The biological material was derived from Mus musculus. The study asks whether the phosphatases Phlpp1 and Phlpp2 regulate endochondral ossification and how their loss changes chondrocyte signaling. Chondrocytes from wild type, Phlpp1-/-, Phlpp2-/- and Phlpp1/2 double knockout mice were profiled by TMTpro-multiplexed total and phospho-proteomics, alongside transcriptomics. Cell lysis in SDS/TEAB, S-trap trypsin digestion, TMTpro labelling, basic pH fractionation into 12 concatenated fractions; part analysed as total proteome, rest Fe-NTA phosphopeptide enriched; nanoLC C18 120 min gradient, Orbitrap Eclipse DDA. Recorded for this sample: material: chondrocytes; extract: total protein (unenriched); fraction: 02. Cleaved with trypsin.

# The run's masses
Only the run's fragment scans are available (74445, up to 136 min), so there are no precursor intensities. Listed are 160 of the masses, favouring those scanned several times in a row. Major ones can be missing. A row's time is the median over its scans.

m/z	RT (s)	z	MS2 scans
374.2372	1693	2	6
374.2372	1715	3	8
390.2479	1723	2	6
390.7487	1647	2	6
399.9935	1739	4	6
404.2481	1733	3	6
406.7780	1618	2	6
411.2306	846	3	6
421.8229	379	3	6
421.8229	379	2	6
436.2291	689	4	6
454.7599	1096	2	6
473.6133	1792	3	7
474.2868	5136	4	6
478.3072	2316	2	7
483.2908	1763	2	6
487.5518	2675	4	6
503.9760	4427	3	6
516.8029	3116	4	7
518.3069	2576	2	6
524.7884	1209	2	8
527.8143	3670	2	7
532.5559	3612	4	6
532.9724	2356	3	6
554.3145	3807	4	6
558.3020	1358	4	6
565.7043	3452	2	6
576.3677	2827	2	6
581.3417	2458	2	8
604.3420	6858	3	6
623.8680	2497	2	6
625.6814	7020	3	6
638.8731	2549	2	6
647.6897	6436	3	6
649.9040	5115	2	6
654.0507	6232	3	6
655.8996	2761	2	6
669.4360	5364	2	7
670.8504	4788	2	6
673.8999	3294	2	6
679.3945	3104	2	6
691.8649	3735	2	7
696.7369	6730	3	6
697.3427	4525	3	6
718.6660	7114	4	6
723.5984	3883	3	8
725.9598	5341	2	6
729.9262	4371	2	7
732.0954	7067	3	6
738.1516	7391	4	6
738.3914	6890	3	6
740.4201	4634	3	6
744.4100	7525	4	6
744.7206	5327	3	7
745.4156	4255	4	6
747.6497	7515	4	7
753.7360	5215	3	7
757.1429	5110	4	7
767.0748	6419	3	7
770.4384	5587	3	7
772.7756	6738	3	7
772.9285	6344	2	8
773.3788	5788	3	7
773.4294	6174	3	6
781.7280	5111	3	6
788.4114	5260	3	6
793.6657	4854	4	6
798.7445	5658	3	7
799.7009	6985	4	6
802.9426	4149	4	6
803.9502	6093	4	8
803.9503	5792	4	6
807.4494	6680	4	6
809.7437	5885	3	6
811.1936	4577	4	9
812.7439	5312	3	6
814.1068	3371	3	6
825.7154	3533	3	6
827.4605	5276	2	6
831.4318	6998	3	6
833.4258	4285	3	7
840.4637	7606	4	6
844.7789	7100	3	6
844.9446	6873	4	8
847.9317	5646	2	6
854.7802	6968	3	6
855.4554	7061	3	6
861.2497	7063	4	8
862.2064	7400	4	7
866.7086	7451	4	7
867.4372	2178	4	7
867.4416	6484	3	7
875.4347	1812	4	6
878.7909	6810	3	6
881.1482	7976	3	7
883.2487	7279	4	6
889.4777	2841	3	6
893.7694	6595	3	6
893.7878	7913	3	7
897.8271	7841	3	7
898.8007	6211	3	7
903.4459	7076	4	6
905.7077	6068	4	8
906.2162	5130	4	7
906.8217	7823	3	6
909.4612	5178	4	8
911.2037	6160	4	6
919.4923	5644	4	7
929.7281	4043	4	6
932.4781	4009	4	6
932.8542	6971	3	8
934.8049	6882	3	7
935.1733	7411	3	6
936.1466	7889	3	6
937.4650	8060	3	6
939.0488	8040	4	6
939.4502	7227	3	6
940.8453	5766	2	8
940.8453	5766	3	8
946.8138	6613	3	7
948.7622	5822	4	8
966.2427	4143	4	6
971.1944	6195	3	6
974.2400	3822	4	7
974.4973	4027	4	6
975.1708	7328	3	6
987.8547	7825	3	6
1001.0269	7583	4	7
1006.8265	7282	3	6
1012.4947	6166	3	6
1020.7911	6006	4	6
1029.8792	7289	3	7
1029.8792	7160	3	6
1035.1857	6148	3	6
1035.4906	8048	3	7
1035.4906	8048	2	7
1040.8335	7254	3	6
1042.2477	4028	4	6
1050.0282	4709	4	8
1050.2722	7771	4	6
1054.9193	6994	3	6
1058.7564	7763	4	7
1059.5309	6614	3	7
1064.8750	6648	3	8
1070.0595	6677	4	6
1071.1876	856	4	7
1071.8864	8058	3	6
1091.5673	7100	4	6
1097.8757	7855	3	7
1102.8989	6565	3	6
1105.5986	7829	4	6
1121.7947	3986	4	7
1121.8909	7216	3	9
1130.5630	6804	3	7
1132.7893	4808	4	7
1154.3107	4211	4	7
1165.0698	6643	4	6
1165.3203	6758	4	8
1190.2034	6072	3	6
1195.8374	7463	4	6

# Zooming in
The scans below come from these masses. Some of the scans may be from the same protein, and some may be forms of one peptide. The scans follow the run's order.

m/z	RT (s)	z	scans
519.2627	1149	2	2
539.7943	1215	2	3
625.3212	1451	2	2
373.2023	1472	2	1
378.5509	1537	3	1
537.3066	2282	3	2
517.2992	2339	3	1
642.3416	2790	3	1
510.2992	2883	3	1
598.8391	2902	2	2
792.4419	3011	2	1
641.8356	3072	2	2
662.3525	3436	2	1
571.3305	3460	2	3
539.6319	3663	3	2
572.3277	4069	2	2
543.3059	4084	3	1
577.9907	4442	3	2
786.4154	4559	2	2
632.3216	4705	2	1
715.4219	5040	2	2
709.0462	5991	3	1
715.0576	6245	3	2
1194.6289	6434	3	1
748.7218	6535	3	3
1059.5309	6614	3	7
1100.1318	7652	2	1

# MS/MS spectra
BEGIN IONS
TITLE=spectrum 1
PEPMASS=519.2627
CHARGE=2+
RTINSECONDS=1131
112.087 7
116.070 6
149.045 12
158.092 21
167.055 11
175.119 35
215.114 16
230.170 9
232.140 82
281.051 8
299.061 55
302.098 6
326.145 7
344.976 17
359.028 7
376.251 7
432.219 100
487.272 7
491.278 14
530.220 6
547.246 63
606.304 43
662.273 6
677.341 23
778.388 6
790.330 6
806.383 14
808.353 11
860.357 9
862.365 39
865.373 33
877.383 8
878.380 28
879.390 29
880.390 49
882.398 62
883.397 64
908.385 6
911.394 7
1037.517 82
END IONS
First choice: (+304.21)-ADDAEGR
Reliability: 99%
Protein: Leucine-rich repeat flightless-interacting protein 1 (Lrrfip1, Q3UZ39)
Peak identities: y1 +R at 175.119, y2 +G at 232.140, y4 +AE at 432.219, y5 +D at 547.246, y6 +D at 662.273, b1 +(+304.21)-A at 376.251, b2 +D at 491.278, b3 +D at 606.304, b4 +A at 677.341, b5 +E at 806.383, y1-NH3 at 158.092, y2-NH3 at 215.114, y5-NH3 at 530.220, a5 at 778.388, parent at 1037.517, internal DDA at 302.098, Imm-R-NH3 at 112.087

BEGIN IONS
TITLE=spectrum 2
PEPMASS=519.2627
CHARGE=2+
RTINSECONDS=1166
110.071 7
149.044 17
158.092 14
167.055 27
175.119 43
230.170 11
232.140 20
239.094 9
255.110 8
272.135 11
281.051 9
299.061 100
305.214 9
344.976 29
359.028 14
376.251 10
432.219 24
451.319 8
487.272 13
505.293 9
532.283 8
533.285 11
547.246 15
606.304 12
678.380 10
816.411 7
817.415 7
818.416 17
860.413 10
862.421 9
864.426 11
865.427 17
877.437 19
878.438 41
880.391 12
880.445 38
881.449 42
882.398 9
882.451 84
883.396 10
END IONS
Same precursor as scan 1. Recurring here: scan 1's b1, b3, y1, y2, y4 and y5.
First choice: (+304.21)-ADDAEGR
Reliability: 98%
Protein: Leucine-rich repeat flightless-interacting protein 1 (Lrrfip1, Q3UZ39)
Peak identities: y1 +R at 175.119, y2 +G at 232.140, y4 +AE at 432.219, y5 +D at 547.246, b1 +(+304.21)-A at 376.251, b3 +DD at 606.304, y1-NH3 at 158.092, cleaved tag at 305.214

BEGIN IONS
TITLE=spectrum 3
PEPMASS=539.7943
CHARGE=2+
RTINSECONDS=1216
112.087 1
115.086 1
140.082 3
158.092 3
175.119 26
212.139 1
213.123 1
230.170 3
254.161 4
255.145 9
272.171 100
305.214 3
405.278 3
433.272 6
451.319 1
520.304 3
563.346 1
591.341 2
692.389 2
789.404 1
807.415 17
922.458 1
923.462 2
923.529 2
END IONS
First choice: (+304.21)-QSATDPR
Reliability: 98%
Protein: DNA replication licensing factor MCM4 (Mcm4, P49717)
Peak identities: y1 +R at 175.119, y2 +P at 272.171, b1 +(+304.21)-Q at 433.272, b2 +S at 520.304, b3 +A at 591.341, b4 +T at 692.389, b5 +D at 807.415, y1-NH3 at 158.092, y2-H2O at 254.161, y2-NH3 at 255.145, b5-H2O at 789.404, a1 at 405.278, a3 at 563.346, Imm-R-NH3 at 112.087, cleaved tag at 305.214

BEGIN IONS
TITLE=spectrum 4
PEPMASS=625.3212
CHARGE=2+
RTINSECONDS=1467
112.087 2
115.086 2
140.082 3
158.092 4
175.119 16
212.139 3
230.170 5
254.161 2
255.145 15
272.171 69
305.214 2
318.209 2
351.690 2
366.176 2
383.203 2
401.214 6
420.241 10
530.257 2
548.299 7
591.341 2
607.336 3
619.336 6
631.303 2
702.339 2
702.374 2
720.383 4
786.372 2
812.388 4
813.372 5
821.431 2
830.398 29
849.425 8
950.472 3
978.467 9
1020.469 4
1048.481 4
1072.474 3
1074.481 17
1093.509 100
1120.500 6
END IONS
First choice: (+304.21)-DQATEEPR
Reliability: 99%
Protein: FAT atypical cadherin 1 (Fat1, A0A1L1SQU7)
Peak identities: y1 +R at 175.119, y2 +P at 272.171, y3 +E at 401.214, y4 +E at 530.257, y5 +T at 631.303, y6 +A at 702.339, y7 +Q at 830.398, b1 +(+304.21)-D at 420.241, b2 +Q at 548.299, b3 +A at 619.336, b4 +T at 720.383, b5 +E at 849.425, b6 +E at 978.467, y1-NH3 at 158.092, y2-H2O at 254.161, y2-NH3 at 255.145, y3-H2O at 383.203, y7-H2O at 812.388, y7-NH3 at 813.372, b4-H2O at 702.374, a3 at 591.341, a5 at 821.431, a6 at 950.472, Imm-R-NH3 at 112.087, cleaved tag at 305.214

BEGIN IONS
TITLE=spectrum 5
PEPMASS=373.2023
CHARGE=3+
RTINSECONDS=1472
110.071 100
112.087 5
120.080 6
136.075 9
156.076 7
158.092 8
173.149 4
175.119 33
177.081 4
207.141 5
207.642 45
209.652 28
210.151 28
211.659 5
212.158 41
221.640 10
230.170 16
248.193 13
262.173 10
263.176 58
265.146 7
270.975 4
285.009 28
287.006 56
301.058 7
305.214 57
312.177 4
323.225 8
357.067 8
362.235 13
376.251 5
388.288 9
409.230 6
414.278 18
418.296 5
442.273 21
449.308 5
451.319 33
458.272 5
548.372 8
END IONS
First choice: (+304.21)-GLDESHR
Reliability: 90%
Protein: Ankyrin repeat domain 50 (Ankrd50, F7BE84)
Peak identities: y1 +R at 175.119, y2 +H at 312.177, b1 +(+304.21)-G at 362.235, y1-NH3 at 158.092, Imm-H at 110.071, Imm-R-NH3 at 112.087, cleaved tag at 305.214

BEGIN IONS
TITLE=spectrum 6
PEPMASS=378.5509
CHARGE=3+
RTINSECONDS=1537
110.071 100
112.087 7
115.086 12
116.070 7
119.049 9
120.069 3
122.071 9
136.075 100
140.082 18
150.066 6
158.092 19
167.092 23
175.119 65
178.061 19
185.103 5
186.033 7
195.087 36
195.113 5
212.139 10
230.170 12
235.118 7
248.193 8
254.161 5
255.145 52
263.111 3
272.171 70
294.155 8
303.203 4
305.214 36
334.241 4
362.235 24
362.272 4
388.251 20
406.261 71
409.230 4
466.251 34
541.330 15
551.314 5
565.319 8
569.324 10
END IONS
First choice: (+304.21)-TYVGHPR
Reliability: 99%
Protein: FAT atypical cadherin 1 (Fat1, A0A1L1SQU7)
Peak identities: y1 +R at 175.119, y2 +P at 272.171, y3 +H at 409.230, y4 +G at 466.251, y5 +V at 565.319, b1 +(+304.21)-T at 406.261, b2 +Y at 569.324, y1-NH3 at 158.092, y2-H2O at 254.161, y2-NH3 at 255.145, b2-H2O at 551.314, a2 at 541.330, internal GH-CO at 167.092, internal GH at 195.087, internal HP at 235.118, internal VGH at 294.155, Imm-H at 110.071, Imm-R-NH3 at 112.087, Imm-Y at 136.075, cleaved tag at 305.214

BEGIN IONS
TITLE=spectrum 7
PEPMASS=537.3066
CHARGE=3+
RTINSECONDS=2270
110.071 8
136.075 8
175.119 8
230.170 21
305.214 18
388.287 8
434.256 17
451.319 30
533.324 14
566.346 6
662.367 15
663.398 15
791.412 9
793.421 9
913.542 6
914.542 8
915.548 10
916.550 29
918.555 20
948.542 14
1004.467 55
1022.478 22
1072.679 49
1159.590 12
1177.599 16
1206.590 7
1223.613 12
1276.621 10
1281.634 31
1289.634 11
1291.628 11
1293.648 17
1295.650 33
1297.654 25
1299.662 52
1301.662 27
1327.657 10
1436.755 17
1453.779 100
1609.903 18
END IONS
First choice: (+304.21)-EVEERPDK(+304.21)
Reliability: 99%
Protein: Leucine-rich repeat flightless-interacting protein 1 (Lrrfip1, Q3UZ39)
Peak identities: y1 +K(+304.21) at 451.319, y2 +D at 566.346, y3 +P at 663.398, y5 +ER at 948.542, b1 +(+304.21)-E at 434.256, b2 +V at 533.324, b3 +E at 662.367, b4 +E at 791.412, b7 +RPD at 1159.590, parent at 1609.903, cleaved tag at 305.214

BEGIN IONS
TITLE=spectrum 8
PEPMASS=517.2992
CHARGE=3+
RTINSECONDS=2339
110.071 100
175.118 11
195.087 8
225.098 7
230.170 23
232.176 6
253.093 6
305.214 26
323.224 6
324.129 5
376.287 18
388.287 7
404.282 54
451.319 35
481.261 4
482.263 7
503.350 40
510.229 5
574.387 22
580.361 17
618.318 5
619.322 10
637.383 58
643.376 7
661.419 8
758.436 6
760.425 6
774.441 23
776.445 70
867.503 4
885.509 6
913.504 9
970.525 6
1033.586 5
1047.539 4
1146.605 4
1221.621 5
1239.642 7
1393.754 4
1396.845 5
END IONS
First choice: (+304.21)-VVASDHGEK(+304.21)
Reliability: 99%
Protein: FAT atypical cadherin 1 (Fat1, A0A1L1SQU7)
Peak identities: y1 +K(+304.21) at 451.319, y2 +E at 580.361, y3 +G at 637.383, y4 +H at 774.441, y7 +ASD at 1047.539, y8 +V at 1146.605, b1 +(+304.21)-V at 404.282, b2 +V at 503.350, b3 +A at 574.387, b4 +S at 661.419, b5 +D at 776.445, b6 +H at 913.504, b7 +G at 970.525, b5-H2O at 758.436, a1 at 376.287, a6 at 885.509, internal HG at 195.087, internal DH-CO at 225.098, internal DH at 253.093, internal HGE at 324.129, Imm-H at 110.071, cleaved tag at 305.214

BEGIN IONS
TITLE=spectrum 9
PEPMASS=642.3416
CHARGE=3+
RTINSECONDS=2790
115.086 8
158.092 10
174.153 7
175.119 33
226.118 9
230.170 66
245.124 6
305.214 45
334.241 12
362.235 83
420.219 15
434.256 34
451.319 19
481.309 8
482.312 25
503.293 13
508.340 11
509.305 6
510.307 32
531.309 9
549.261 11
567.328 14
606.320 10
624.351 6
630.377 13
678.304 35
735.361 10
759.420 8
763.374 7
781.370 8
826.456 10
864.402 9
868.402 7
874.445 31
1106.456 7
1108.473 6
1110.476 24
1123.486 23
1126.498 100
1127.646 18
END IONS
First choice: (+304.21)-EPVEDPQSGSSGK(+304.21)
Reliability: 99%
Protein: Leucine-rich repeat flightless-interacting protein 1 (Lrrfip1, Q3UZ39)
Peak identities: y1 +K(+304.21) at 451.319, y2 +G at 508.340, y6 at 826.456, b1 +(+304.21)-E at 434.256, b2 +P at 531.309, b3 +V at 630.377, b4 +E at 759.420, b5 +D at 874.445, cleaved tag at 305.214

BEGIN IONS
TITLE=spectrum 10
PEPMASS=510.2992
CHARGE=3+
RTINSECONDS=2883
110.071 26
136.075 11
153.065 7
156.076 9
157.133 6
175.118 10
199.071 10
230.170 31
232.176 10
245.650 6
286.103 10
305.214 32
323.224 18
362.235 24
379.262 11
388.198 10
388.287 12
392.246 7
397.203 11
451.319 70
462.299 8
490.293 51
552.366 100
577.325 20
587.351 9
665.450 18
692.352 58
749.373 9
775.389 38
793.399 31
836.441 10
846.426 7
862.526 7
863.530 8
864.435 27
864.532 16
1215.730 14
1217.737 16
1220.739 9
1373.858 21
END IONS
First choice: (+304.21)-GQSDTAITK(+304.21)
Reliability: 99%
Protein: DNA replication licensing factor MCM4 (Mcm4, P49717)
Peak identities: y1 +K(+304.21) at 451.319, y2 +T at 552.366, y3 +I at 665.450, b1 +(+304.21)-G at 362.235, b2 +Q at 490.293, b3 +S at 577.325, b4 +D at 692.352, b5 +T at 793.399, b6 +A at 864.435, b5-H2O at 775.389, b6-H2O at 846.426, a2 at 462.299, a6 at 836.441, cleaved tag at 305.214

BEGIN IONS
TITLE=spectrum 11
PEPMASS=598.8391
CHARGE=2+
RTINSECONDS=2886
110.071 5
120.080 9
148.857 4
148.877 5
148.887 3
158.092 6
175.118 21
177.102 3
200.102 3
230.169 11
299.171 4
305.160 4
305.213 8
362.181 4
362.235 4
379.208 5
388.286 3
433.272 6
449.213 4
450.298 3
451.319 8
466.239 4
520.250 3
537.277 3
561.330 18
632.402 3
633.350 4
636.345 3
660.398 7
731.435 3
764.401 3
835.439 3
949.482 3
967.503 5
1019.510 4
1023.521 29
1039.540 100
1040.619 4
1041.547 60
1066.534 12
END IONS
First choice: (+304.21)-GAQVASGFR
Reliability: 99%
Protein: FAT atypical cadherin 1 (Fat1, A0A1L1SQU7)
Peak identities: y1 +R at 175.118, y3 +GF at 379.208, y4 +S at 466.239, y5 +A at 537.277, y6 +V at 636.345, y7 +Q at 764.401, y8 +A at 835.439, b1 +(+304.21)-G at 362.235, b2 +A at 433.272, b3 +Q at 561.330, b4 +V at 660.398, b5 +A at 731.435, y1-NH3 at 158.092, y2-NH3 at 305.160, y3-NH3 at 362.181, y4-NH3 at 449.213, y5-NH3 at 520.250, a4 at 632.402, internal AQV at 299.171, Imm-F at 120.080, cleaved tag at 305.213

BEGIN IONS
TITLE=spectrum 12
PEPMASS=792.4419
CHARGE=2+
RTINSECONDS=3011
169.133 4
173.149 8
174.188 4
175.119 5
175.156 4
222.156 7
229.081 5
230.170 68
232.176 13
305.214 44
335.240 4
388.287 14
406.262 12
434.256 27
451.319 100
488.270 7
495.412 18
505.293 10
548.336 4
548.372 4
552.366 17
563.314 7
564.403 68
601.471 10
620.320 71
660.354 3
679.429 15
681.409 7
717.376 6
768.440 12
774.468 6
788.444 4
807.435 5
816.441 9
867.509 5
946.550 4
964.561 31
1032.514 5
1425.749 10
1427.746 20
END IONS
First choice: (+304.21)-EADPVSETK(+304.21)
Reliability: 99%
Protein: Formin-binding protein 4 (Fnbp4, Q6ZQ03)
Peak identities: y1 +K(+304.21) at 451.319, y2 +T at 552.366, y3 +E at 681.409, y4 +S at 768.440, y5 +V at 867.509, y6 +P at 964.561, b1 +(+304.21)-E at 434.256, b2 +A at 505.293, b3 +D at 620.320, b4 +P at 717.376, b5 +V at 816.441, b7 +SE at 1032.514, y6-H2O at 946.550, a1 at 406.262, a5 at 788.444, cleaved tag at 305.214

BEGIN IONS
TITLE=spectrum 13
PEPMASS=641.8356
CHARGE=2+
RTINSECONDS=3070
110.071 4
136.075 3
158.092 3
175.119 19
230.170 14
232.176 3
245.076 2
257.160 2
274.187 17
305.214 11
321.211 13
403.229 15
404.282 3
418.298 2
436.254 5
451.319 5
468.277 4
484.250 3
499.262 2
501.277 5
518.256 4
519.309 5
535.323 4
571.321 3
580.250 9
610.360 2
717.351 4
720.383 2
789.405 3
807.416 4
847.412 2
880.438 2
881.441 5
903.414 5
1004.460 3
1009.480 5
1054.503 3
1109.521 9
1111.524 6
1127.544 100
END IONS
First choice: (+304.21)-MVTEDEVR
Reliability: 99%
Protein: Large ribosomal subunit protein mL39 (Mrpl39, Q9JKF7)
Peak identities: y1 +R at 175.119, y2 +V at 274.187, y3 +E at 403.229, y4 +D at 518.256, y7 +VTE at 847.412, b1 +(+304.21)-M at 436.254, b2 +V at 535.323, b5 +TED at 880.438, b6 +E at 1009.480, y1-NH3 at 158.092, y2-NH3 at 257.160, cleaved tag at 305.214

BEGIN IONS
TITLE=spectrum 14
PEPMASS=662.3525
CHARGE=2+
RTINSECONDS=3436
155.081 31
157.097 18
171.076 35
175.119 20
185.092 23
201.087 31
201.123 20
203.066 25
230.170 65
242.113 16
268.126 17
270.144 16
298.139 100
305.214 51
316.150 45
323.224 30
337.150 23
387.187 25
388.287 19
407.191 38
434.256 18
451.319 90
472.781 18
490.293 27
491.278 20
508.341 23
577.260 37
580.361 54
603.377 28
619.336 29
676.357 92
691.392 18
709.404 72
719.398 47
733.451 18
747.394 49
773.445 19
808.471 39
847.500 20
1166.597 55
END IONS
First choice: DSLAEVEEK(+304.21)
Reliability: 99%
Protein: Leucine-rich repeat flightless-interacting protein 1 (Lrrfip1, Q3UZ39)
Peak identities: y1 +K(+304.21) at 451.319, y2 +E at 580.361, y3 +E at 709.404, y4 +V at 808.471, b2 +DS at 203.066, b3 +L at 316.150, b4 +A at 387.187, y3-H2O at 691.392, b3-H2O at 298.139, cleaved tag at 305.214

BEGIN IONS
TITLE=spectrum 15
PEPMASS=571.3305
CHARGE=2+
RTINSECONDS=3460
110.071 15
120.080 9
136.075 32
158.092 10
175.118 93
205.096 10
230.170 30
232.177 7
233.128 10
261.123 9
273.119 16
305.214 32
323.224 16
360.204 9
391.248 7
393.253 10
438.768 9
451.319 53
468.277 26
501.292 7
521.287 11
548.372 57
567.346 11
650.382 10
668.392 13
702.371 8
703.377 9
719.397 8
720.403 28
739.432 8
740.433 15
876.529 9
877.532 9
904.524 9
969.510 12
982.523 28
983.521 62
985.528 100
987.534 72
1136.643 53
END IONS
First choice: (+304.21)-YVTAIDR
Reliability: 95%
Protein: FAT atypical cadherin 1 (Fat1, A0A1L1SQU7)
Peak identities: y1 +R at 175.118, b1 +(+304.21)-Y at 468.277, b2 +V at 567.346, b3 +T at 668.392, b4 +A at 739.432, y1-NH3 at 158.092, y2-NH3 at 273.119, b3-H2O at 650.382, Imm-Y at 136.075, cleaved tag at 305.214

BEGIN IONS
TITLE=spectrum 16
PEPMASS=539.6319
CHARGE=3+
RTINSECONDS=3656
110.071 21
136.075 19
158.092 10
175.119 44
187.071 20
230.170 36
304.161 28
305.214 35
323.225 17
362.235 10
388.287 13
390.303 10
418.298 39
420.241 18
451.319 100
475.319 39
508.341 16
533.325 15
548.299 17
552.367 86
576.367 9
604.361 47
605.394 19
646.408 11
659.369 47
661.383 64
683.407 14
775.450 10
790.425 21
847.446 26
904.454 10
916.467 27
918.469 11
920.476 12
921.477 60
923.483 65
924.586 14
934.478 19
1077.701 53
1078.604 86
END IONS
First choice: (+304.21)-LGEGEGSMTK(+304.21)
Reliability: 99%
Protein: Sorting nexin-5 (Snx5, Q9D8U8) (or a close relative)
Peak identities: y1 +K(+304.21) at 451.319, y2 +T at 552.367, y3 +M at 683.407, b1 +(+304.21)-L at 418.298, b2 +G at 475.319, b3 +E at 604.361, b4 +G at 661.383, b5 +E at 790.425, b6 +G at 847.446, b7 +S at 934.478, b7-H2O at 916.467, a1 at 390.303, a3 at 576.367, internal GE at 187.071, cleaved tag at 305.214

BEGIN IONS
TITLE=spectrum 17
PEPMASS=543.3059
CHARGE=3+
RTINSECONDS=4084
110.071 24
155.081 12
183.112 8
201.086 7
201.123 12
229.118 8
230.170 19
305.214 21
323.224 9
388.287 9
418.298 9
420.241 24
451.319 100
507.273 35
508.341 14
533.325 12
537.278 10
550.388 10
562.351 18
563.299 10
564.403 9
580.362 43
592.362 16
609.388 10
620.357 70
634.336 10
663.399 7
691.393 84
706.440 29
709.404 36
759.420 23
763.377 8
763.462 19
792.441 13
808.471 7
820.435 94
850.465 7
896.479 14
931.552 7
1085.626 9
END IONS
Against scan 14, the neutral mass is about 304.21 Da heavier. Shared peaks include scan 14's y1, y2, y3 and y4. Shifted by that mass: that scan's b2 to 507.273, b3 to 620.357, b4 to 691.393.
First choice: (+304.21)-DSLAEVEEK(+304.21)
Reliability: 99%
Protein: Leucine-rich repeat flightless-interacting protein 1 (Lrrfip1, Q3UZ39)
Peak identities: y1 +K(+304.21) at 451.319, y2 +E at 580.362, y3 +E at 709.404, y4 +V at 808.471, b1 +(+304.21)-D at 420.241, b2 +S at 507.273, b3 +L at 620.357, b4 +A at 691.393, b5 +E at 820.435, y2-H2O at 562.351, a3 at 592.362, a4 at 663.399, a5 at 792.441, internal SL-H2O at 183.112, internal AE at 201.086, internal SL at 201.123, internal EV at 229.118, cleaved tag at 305.214

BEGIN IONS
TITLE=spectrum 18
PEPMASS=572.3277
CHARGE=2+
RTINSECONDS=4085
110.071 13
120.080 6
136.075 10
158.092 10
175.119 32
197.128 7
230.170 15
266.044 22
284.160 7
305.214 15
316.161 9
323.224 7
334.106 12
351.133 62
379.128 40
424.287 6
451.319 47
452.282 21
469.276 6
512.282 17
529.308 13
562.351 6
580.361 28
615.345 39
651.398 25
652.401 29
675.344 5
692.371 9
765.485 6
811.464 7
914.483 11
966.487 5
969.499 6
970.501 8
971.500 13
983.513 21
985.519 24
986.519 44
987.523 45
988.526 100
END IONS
First choice: (+304.21)-FYPVSAR
Reliability: 99%
Protein: V-type proton ATPase subunit S1 (Atp6ap1, Q9R1Q9)
Peak identities: y1 +R at 175.119, y5 at 529.308, y6 +Y at 692.371, b1 +(+304.21)-F at 452.282, b2 +Y at 615.345, b4 +PV at 811.464, y1-NH3 at 158.092, y3-NH3 at 316.161, y5-NH3 at 512.282, y6-NH3 at 675.344, a1 at 424.287, internal PVS at 284.160, Imm-F at 120.080, Imm-Y at 136.075, cleaved tag at 305.214

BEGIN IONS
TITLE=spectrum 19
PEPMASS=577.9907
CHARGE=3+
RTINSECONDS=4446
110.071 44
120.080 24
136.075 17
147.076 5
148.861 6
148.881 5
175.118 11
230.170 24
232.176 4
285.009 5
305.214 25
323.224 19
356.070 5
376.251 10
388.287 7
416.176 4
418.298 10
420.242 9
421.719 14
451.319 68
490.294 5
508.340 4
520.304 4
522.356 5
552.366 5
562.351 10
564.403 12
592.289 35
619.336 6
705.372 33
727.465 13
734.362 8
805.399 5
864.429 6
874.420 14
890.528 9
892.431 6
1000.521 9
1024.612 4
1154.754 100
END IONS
First choice: (+304.21)-N(+0.98)GDIHYYLK(+304.21)
Reliability: 99%
Protein: FAT atypical cadherin 1 (Fat1, A0A1L1SQU7)
Peak identities: y1 +K(+304.21) at 451.319, y2 +L at 564.403, y3 +Y at 727.465, y4 +Y at 890.528, b1 +(+304.21)-N(+0.98) at 420.242, b3 +GD at 592.289, b4 +I at 705.372, b5^2+ +H at 421.719, Imm-H at 110.071, Imm-Y at 136.075, cleaved tag at 305.214

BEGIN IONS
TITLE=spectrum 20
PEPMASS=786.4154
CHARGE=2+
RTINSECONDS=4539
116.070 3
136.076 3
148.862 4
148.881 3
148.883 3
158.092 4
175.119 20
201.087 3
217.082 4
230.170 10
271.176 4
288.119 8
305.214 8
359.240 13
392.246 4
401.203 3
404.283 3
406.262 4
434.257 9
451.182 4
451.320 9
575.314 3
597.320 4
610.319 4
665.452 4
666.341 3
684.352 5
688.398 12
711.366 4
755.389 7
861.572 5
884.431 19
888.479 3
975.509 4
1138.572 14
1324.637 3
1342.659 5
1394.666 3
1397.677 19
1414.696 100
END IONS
First choice: (+304.21)-EYSAEISEAIR
Reliability: 99%
Protein: FAT atypical cadherin 1 (Fat1, A0A1L1SQU7)
Peak identities: y1 +R at 175.119, y3 +AI at 359.240, y5 +SE at 575.314, y6 +I at 688.398, y8 +AE at 888.479, y9 +S at 975.509, y10 +Y at 1138.572, b1 +(+304.21)-E at 434.257, b2 +Y at 597.320, b3 +S at 684.352, b4 +A at 755.389, b5 +E at 884.431, y1-NH3 at 158.092, y2-NH3 at 271.176, b3-H2O at 666.341, a1 at 406.262, internal SAE at 288.119, internal SAEI at 401.203, internal YSAE at 451.182, Imm-Y at 136.076, cleaved tag at 305.214

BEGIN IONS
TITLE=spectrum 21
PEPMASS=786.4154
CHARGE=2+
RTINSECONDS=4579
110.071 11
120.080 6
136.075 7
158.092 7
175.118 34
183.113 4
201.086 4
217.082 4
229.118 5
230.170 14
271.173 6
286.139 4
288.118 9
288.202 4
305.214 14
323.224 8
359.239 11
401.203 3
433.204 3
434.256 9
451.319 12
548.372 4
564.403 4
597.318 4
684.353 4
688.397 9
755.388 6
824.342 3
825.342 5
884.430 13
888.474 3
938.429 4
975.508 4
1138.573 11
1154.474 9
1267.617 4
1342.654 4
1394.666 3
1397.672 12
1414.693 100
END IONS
Same precursor as scan 20. The peaks in common include scan 20's b4, b5, y1, y3, y6, y8, y9 and y10.
First choice: (+304.21)-EYSAEISEAIR
Reliability: 99%
Protein: FAT atypical cadherin 1 (Fat1, A0A1L1SQU7)
Peak identities: y1 +R at 175.118, y2 +I at 288.202, y3 +A at 359.239, y6 +ISE at 688.397, y8 +AE at 888.474, y9 +S at 975.508, y10 +Y at 1138.573, b1 +(+304.21)-E at 434.256, b2 +Y at 597.318, b3 +S at 684.353, b4 +A at 755.388, b5 +E at 884.430, y1-NH3 at 158.092, y2-NH3 at 271.173, internal SAE at 288.118, internal SAEI at 401.203, Imm-Y at 136.075, cleaved tag at 305.214

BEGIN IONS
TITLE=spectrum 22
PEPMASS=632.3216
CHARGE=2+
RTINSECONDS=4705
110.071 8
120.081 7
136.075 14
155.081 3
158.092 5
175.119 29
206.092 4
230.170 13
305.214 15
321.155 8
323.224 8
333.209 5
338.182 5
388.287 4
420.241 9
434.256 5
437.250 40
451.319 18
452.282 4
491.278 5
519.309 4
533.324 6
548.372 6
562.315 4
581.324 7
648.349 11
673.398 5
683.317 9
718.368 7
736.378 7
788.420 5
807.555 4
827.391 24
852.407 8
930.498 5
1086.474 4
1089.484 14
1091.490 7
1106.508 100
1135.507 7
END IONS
First choice: (+304.21)-FEMDVYR
Reliability: 99%
Protein: FAT atypical cadherin 1 (Fat1, A0A1L1SQU7)
Peak identities: y1 +R at 175.119, y2 +Y at 338.182, y3 +V at 437.250, y5 +MD at 683.317, b1 +(+304.21)-F at 452.282, b2 +E at 581.324, b4 +MD at 827.391, y1-NH3 at 158.092, y2-NH3 at 321.155, Imm-F at 120.081, Imm-Y at 136.075, cleaved tag at 305.214

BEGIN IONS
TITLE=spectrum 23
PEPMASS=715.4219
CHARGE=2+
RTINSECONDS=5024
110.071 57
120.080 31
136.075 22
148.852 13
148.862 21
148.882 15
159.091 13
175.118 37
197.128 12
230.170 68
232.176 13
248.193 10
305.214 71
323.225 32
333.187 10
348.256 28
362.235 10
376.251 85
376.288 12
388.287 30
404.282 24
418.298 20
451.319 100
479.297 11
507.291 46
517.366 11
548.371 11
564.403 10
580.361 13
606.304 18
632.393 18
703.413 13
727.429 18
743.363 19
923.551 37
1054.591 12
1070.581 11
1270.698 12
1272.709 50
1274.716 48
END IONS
First choice: (+304.21)-AMPVFEK(+304.21)
Reliability: 98%
Protein: FAT atypical cadherin 1 (Fat1, A0A1L1SQU7)
Peak identities: y1 +K(+304.21) at 451.319, y2 +E at 580.361, y3 +F at 727.429, y5 +PV at 923.551, y6 +M at 1054.591, b1 +(+304.21)-A at 376.251, b2 +M at 507.291, b4 +PV at 703.413, a1 at 348.256, a2 at 479.297, Imm-F at 120.080, cleaved tag at 305.214

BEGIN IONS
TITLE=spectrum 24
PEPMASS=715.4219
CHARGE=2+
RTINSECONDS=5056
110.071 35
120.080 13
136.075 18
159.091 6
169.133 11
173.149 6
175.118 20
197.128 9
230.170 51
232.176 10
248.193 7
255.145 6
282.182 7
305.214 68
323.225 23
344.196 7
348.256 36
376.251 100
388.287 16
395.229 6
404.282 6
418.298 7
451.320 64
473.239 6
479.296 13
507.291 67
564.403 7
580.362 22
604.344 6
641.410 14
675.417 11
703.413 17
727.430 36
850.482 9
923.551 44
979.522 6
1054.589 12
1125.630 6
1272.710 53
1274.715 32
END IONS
Same precursor as scan 23. Recurring here: scan 23's b1, b2, b4, y1, y2, y3, y5 and y6.
First choice: (+304.21)-AMPVFEK(+304.21)
Reliability: 99%
Protein: FAT atypical cadherin 1 (Fat1, A0A1L1SQU7)
Peak identities: y1 +K(+304.21) at 451.320, y2 +E at 580.362, y3 +F at 727.430, y5 +PV at 923.551, y6 +M at 1054.589, b1 +(+304.21)-A at 376.251, b2 +M at 507.291, b3 +P at 604.344, b4 +V at 703.413, b5 +F at 850.482, b6 +E at 979.522, a1 at 348.256, a2 at 479.296, a4 at 675.417, internal PV-CO at 169.133, internal PV at 197.128, internal PVF at 344.196, internal PVFE at 473.239, Imm-F at 120.080, cleaved tag at 305.214

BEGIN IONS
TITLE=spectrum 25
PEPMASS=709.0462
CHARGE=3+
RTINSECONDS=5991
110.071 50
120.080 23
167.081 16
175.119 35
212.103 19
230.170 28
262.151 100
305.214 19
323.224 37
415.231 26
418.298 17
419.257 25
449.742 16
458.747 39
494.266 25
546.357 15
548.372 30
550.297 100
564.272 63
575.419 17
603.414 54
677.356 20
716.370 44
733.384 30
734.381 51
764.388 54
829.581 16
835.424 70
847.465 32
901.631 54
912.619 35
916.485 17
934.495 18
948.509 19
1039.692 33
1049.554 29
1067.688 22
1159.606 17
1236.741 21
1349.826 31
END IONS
First choice: (+304.21)-NMPSLSAATLASLGGTSSR
Reliability: 99%
Protein: Leucine-rich repeat flightless-interacting protein 1 (Lrrfip1, Q3UZ39)
Peak identities: y1 +R at 175.119, y2 +S at 262.151, y6 at 564.272, y7 +L at 677.356, y8 +S at 764.388, y9 +A at 835.424, y10 +L at 948.509, y11 +T at 1049.554, b1 +(+304.21)-N at 419.257, b2 +M at 550.297, b4 +PS at 734.381, b5 +L at 847.465, b6 +S at 934.495, b4-H2O at 716.370, b6-H2O at 916.485, b9-H2O at 1159.606, cleaved tag at 305.214

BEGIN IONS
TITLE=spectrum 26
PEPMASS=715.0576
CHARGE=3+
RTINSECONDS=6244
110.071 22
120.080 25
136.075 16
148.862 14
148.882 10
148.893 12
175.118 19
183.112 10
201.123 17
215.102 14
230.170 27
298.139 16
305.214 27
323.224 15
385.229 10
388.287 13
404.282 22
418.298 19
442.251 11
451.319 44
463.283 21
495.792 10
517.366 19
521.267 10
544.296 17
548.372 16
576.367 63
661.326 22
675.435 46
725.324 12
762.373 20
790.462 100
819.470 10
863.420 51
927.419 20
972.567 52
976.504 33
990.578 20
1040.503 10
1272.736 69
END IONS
First choice: (+304.21)-TGIVDISILTTGM(+15.99)SATSR
Reliability: 99%
Protein: DNA replication licensing factor MCM4 (Mcm4, P49717)
Peak identities: y1 +R at 175.118, y5 at 521.267, y7 +GM(+15.99) at 725.324, y9 +TT at 927.419, y10 +L at 1040.503, b2 +(+304.21)-TG at 463.283, b3 +I at 576.367, b4 +V at 675.435, b5 +D at 790.462, b7 +IS at 990.578, y7-CH4SO at 661.326, y8-CH4SO at 762.373, y9-CH4SO at 863.420, y10-CH4SO at 976.504, b7-H2O at 972.567, a3 at 548.372, cleaved tag at 305.214

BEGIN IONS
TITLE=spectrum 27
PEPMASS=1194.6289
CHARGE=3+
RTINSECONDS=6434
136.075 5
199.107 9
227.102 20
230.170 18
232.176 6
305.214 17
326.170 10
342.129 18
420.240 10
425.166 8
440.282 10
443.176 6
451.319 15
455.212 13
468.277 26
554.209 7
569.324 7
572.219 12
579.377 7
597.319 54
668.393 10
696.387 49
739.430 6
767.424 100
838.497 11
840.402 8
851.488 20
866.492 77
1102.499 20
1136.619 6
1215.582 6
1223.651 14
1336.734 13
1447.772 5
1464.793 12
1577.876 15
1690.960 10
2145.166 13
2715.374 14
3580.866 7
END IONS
First choice: (+304.21)-YEVAVPEDTEPEVEILQISAVDRDEK(+304.21)
Reliability: 99%
Protein: FAT atypical cadherin 1 (Fat1, A0A1L1SQU7)
Peak identities: y1 +K(+304.21) at 451.319, y4 +RDE at 851.488, y7 +AVD at 1136.619, y8 +S at 1223.651, y9 +I at 1336.734, y10 +Q at 1464.793, y11 +L at 1577.876, y12 +I at 1690.960, y16 at 2145.166, b1 +(+304.21)-Y at 468.277, b2 +E at 597.319, b3 +V at 696.387, b4 +A at 767.424, b5 +V at 866.492, y10-NH3 at 1447.772, a1 at 440.282, a2 at 569.324, a3 at 668.393, a4 at 739.430, a5 at 838.497, internal PE-CO at 199.107, internal PE at 227.102, internal VPE at 326.170, internal PED at 342.129, internal PEDT at 443.176, internal EPEV at 455.212, internal PEDTE at 572.219, Imm-Y at 136.075, cleaved tag at 305.214

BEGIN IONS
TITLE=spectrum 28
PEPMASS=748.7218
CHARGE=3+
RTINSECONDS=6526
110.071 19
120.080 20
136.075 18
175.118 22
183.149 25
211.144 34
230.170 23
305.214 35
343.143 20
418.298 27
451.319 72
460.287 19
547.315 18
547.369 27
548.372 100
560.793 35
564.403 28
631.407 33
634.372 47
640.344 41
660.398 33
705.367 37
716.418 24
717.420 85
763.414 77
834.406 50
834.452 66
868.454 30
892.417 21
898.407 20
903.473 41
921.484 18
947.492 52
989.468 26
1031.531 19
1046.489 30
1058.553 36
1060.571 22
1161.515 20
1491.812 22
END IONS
First choice: (+304.21)-LSEEASQALIEAYVNM(+15.99)R
Reliability: 90%
Protein: DNA replication licensing factor MCM4 (Mcm4, P49717)
Peak identities: y1 +R at 175.118, y7 at 898.407, b1 +(+304.21)-L at 418.298, b3 +SE at 634.372, b4 +E at 763.414, b5 +A at 834.452, b6 +S at 921.484, y6-CH4SO at 705.367, y7-CH4SO at 834.406, y8-CH4SO at 947.492, y9-CH4SO at 1060.571, b6-H2O at 903.473, b7-H2O at 1031.531, Imm-Y at 136.075, cleaved tag at 305.214

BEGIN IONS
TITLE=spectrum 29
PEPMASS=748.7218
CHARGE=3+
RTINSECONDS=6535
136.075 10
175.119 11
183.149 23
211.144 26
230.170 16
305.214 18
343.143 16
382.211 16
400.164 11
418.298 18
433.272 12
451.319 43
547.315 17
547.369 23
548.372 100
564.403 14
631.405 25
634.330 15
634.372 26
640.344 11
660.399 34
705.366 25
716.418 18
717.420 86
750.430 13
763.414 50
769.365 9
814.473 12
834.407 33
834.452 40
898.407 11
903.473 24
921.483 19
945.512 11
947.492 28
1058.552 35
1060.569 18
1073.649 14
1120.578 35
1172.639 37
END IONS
The same precursor as scan 28 and at about the same time. Recurring here: that scan's b1, b3, b4, b5, b6, y1 and y7.
First choice: (+304.21)-LSEEASQALIEAYVNM(+15.99)R
Reliability: 99%
Protein: DNA replication licensing factor MCM4 (Mcm4, P49717)
Peak identities: y1 +R at 175.119, y6 at 769.365, y7 +E at 898.407, b1 +(+304.21)-L at 418.298, b3 +SE at 634.372, b4 +E at 763.414, b5 +A at 834.452, b6 +S at 921.483, b8 +QA at 1120.578, y5-CH4SO at 634.330, y6-CH4SO at 705.366, y7-CH4SO at 834.407, y8-CH4SO at 947.492, b6-H2O at 903.473, Imm-Y at 136.075, cleaved tag at 305.214

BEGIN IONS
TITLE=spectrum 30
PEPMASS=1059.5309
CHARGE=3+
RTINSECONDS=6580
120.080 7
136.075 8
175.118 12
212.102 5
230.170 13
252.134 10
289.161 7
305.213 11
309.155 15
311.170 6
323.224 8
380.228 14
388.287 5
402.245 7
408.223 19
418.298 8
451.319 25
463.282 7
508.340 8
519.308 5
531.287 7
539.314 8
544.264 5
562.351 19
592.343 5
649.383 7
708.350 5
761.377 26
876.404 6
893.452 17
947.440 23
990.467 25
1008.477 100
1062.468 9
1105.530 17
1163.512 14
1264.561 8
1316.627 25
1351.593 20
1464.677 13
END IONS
First choice: (+304.21)-GTVSEDDPPGGVIAILSTTDADTEEINR
Reliability: 99%
Protein: FAT atypical cadherin 1 (Fat1, A0A1L1SQU7)
Peak identities: y1 +R at 175.118, y2 +N at 289.161, y3 +I at 402.245, y4 +E at 531.287, y6 +TE at 761.377, y7 +D at 876.404, y8 +A at 947.440, y9 +D at 1062.468, y10 +T at 1163.512, y11 +T at 1264.561, y12 +S at 1351.593, y13 +L at 1464.677, b2 +(+304.21)-GT at 463.282, b3 +V at 562.351, b4 +S at 649.383, b6 +ED at 893.452, b7 +D at 1008.477, b8 +P at 1105.530, b11 +PGG at 1316.627, b7-H2O at 990.467, internal PGG at 212.102, internal PPG at 252.134, internal PPGG at 309.155, internal PGGV at 311.170, internal PPGGV at 408.223, cleaved tag at 305.213

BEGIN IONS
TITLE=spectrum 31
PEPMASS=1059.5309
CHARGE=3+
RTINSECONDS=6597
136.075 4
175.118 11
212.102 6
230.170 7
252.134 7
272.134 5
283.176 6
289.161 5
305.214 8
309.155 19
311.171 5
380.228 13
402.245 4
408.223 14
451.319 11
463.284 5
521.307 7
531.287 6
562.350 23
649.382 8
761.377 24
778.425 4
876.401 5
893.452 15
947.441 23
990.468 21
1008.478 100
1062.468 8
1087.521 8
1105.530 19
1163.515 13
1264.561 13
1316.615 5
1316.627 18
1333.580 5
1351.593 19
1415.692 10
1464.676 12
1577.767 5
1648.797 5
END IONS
The same precursor as scan 30 and at about the same time. Shared peaks include scan 30's y6, y7, y8, y9, y10, y11, y12 and y13.
First choice: (+304.21)-GTVSEDDPPGGVIAILSTTDADTEEINR
Reliability: 99%
Protein: FAT atypical cadherin 1 (Fat1, A0A1L1SQU7)
Peak identities: y1 +R at 175.118, y2 +N at 289.161, y3 +I at 402.245, y4 +E at 531.287, y6 +TE at 761.377, y7 +D at 876.401, y8 +A at 947.441, y9 +D at 1062.468, y10 +T at 1163.515, y11 +T at 1264.561, y12 +S at 1351.593, y13 +L at 1464.676, y14 +I at 1577.767, y15 +A at 1648.797, b2 +(+304.21)-GT at 463.284, b3 +V at 562.350, b4 +S at 649.382, b5 +E at 778.425, b6 +D at 893.452, b7 +D at 1008.478, b8 +P at 1105.530, b11 +PGG at 1316.627, b12 +V at 1415.692, y2-NH3 at 272.134, y12-H2O at 1333.580, b7-H2O at 990.468, b8-H2O at 1087.521, internal PGG at 212.102, internal PPG at 252.134, internal PPGG at 309.155, internal PGGV at 311.171, internal PPGGV at 408.223, internal PPGGVI at 521.307, cleaved tag at 305.214

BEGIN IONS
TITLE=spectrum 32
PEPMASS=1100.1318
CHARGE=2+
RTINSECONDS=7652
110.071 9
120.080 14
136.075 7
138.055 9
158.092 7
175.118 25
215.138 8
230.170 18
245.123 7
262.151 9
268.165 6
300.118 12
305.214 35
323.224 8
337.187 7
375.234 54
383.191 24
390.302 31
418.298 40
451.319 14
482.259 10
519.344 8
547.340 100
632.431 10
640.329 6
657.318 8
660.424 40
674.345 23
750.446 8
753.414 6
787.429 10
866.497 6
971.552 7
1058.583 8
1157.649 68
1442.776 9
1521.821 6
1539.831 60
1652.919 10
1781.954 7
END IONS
First choice: (+304.21)-IEIPGLDVSALLPSDLSR
Reliability: 99%
Protein: Carbonic anhydrase 9 (Ca9, Q8VHB5)
Peak identities: y1 +R at 175.118, y2 +S at 262.151, y3 +L at 375.234, y6 +PSD at 674.345, y7 +L at 787.429, y9 +AL at 971.552, y10 +S at 1058.583, y11 +V at 1157.649, y14 +GLD at 1442.776, y15 +P at 1539.831, y16 +I at 1652.919, y17 +E at 1781.954, b1 +(+304.21)-I at 418.298, b2 +E at 547.340, b3 +I at 660.424, y1-NH3 at 158.092, y2-NH3 at 245.123, y6-NH3 at 657.318, y15-H2O at 1521.821, a1 at 390.302, a2 at 519.344, a3 at 632.431, internal IPG at 268.165, internal PSD at 300.118, internal PGLD at 383.191, internal PGLDV at 482.259, cleaved tag at 305.214

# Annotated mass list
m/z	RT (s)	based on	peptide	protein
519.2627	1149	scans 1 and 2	(+304.21)-ADDAEGR	Lrrfip1
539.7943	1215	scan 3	(+304.21)-QSATDPR	Mcm4
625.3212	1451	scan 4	(+304.21)-DQATEEPR	Fat1
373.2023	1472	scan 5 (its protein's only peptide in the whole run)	(+304.21)-GLDESHR	Ankrd50 (rests on one peptide)
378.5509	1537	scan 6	(+304.21)-TYVGHPR	Fat1
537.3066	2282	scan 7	(+304.21)-EVEERPDK(+304.21)	Lrrfip1
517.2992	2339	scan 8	(+304.21)-VVASDHGEK(+304.21)	Fat1
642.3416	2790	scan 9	(+304.21)-EPVEDPQSGSSGK(+304.21)	Lrrfip1
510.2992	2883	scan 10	(+304.21)-GQSDTAITK(+304.21)	Mcm4
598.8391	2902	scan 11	(+304.21)-GAQVASGFR	Fat1
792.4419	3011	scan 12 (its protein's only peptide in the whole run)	(+304.21)-EADPVSETK(+304.21)	Fnbp4 (rests on one peptide)
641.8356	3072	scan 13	(+304.21)-MVTEDEVR	Mrpl39
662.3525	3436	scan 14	DSLAEVEEK(+304.21)	Lrrfip1
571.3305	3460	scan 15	(+304.21)-YVTAIDR	Fat1
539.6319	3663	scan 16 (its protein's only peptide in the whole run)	(+304.21)-LGEGEGSMTK(+304.21)	Snx5 (or a close relative) (rests on one peptide)
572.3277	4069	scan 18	(+304.21)-FYPVSAR	Atp6ap1
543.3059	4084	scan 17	(+304.21)-DSLAEVEEK(+304.21)	Lrrfip1
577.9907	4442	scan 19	(+304.21)-N(+0.98)GDIHYYLK(+304.21)	Fat1
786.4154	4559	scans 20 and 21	(+304.21)-EYSAEISEAIR	Fat1
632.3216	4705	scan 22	(+304.21)-FEMDVYR	Fat1
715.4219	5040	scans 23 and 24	(+304.21)-AMPVFEK(+304.21)	Fat1
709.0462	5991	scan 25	(+304.21)-NMPSLSAATLASLGGTSSR	Lrrfip1
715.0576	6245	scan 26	(+304.21)-TGIVDISILTTGM(+15.99)SATSR	Mcm4
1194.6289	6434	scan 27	(+304.21)-YEVAVPEDTEPEVEILQISAVDRDEK(+304.21)	Fat1
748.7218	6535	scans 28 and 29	(+304.21)-LSEEASQALIEAYVNM(+15.99)R	Mcm4
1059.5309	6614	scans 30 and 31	(+304.21)-GTVSEDDPPGGVIAILSTTDADTEEINR	Fat1
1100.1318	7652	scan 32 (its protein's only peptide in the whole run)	(+304.21)-IEIPGLDVSALLPSDLSR	Ca9 (rests on one peptide)

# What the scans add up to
- Scans 1, 2, 7, 9, 14, 17 and 25: 5 peptides of Leucine-rich repeat flightless-interacting protein 1 (Lrrfip1, Q3UZ39). These scans cover residues 51-58, 67-85, 106-114, 483-489 and 616-628 of its 729 residues.
- Scans 3, 10, 26, 28 and 29: 4 peptides of DNA replication licensing factor MCM4 (Mcm4, P49717). These scans cover residues 701-717, 770-794 and 828-836 of its 862 residues.
- Scans 4, 6, 8, 11, 15, 19, 20, 21, 22, 23, 24, 27, 30 and 31: 11 peptides of FAT atypical cadherin 1 (Fat1, A0A1L1SQU7). These scans cover residues 52-58, 368-374, 900-907, 1486-1511, 1696-1706, 2127-2133, 2138-2146, 2203-2209, 2912-2920, 2950-2977 and 3991-3999 of its 4645 residues.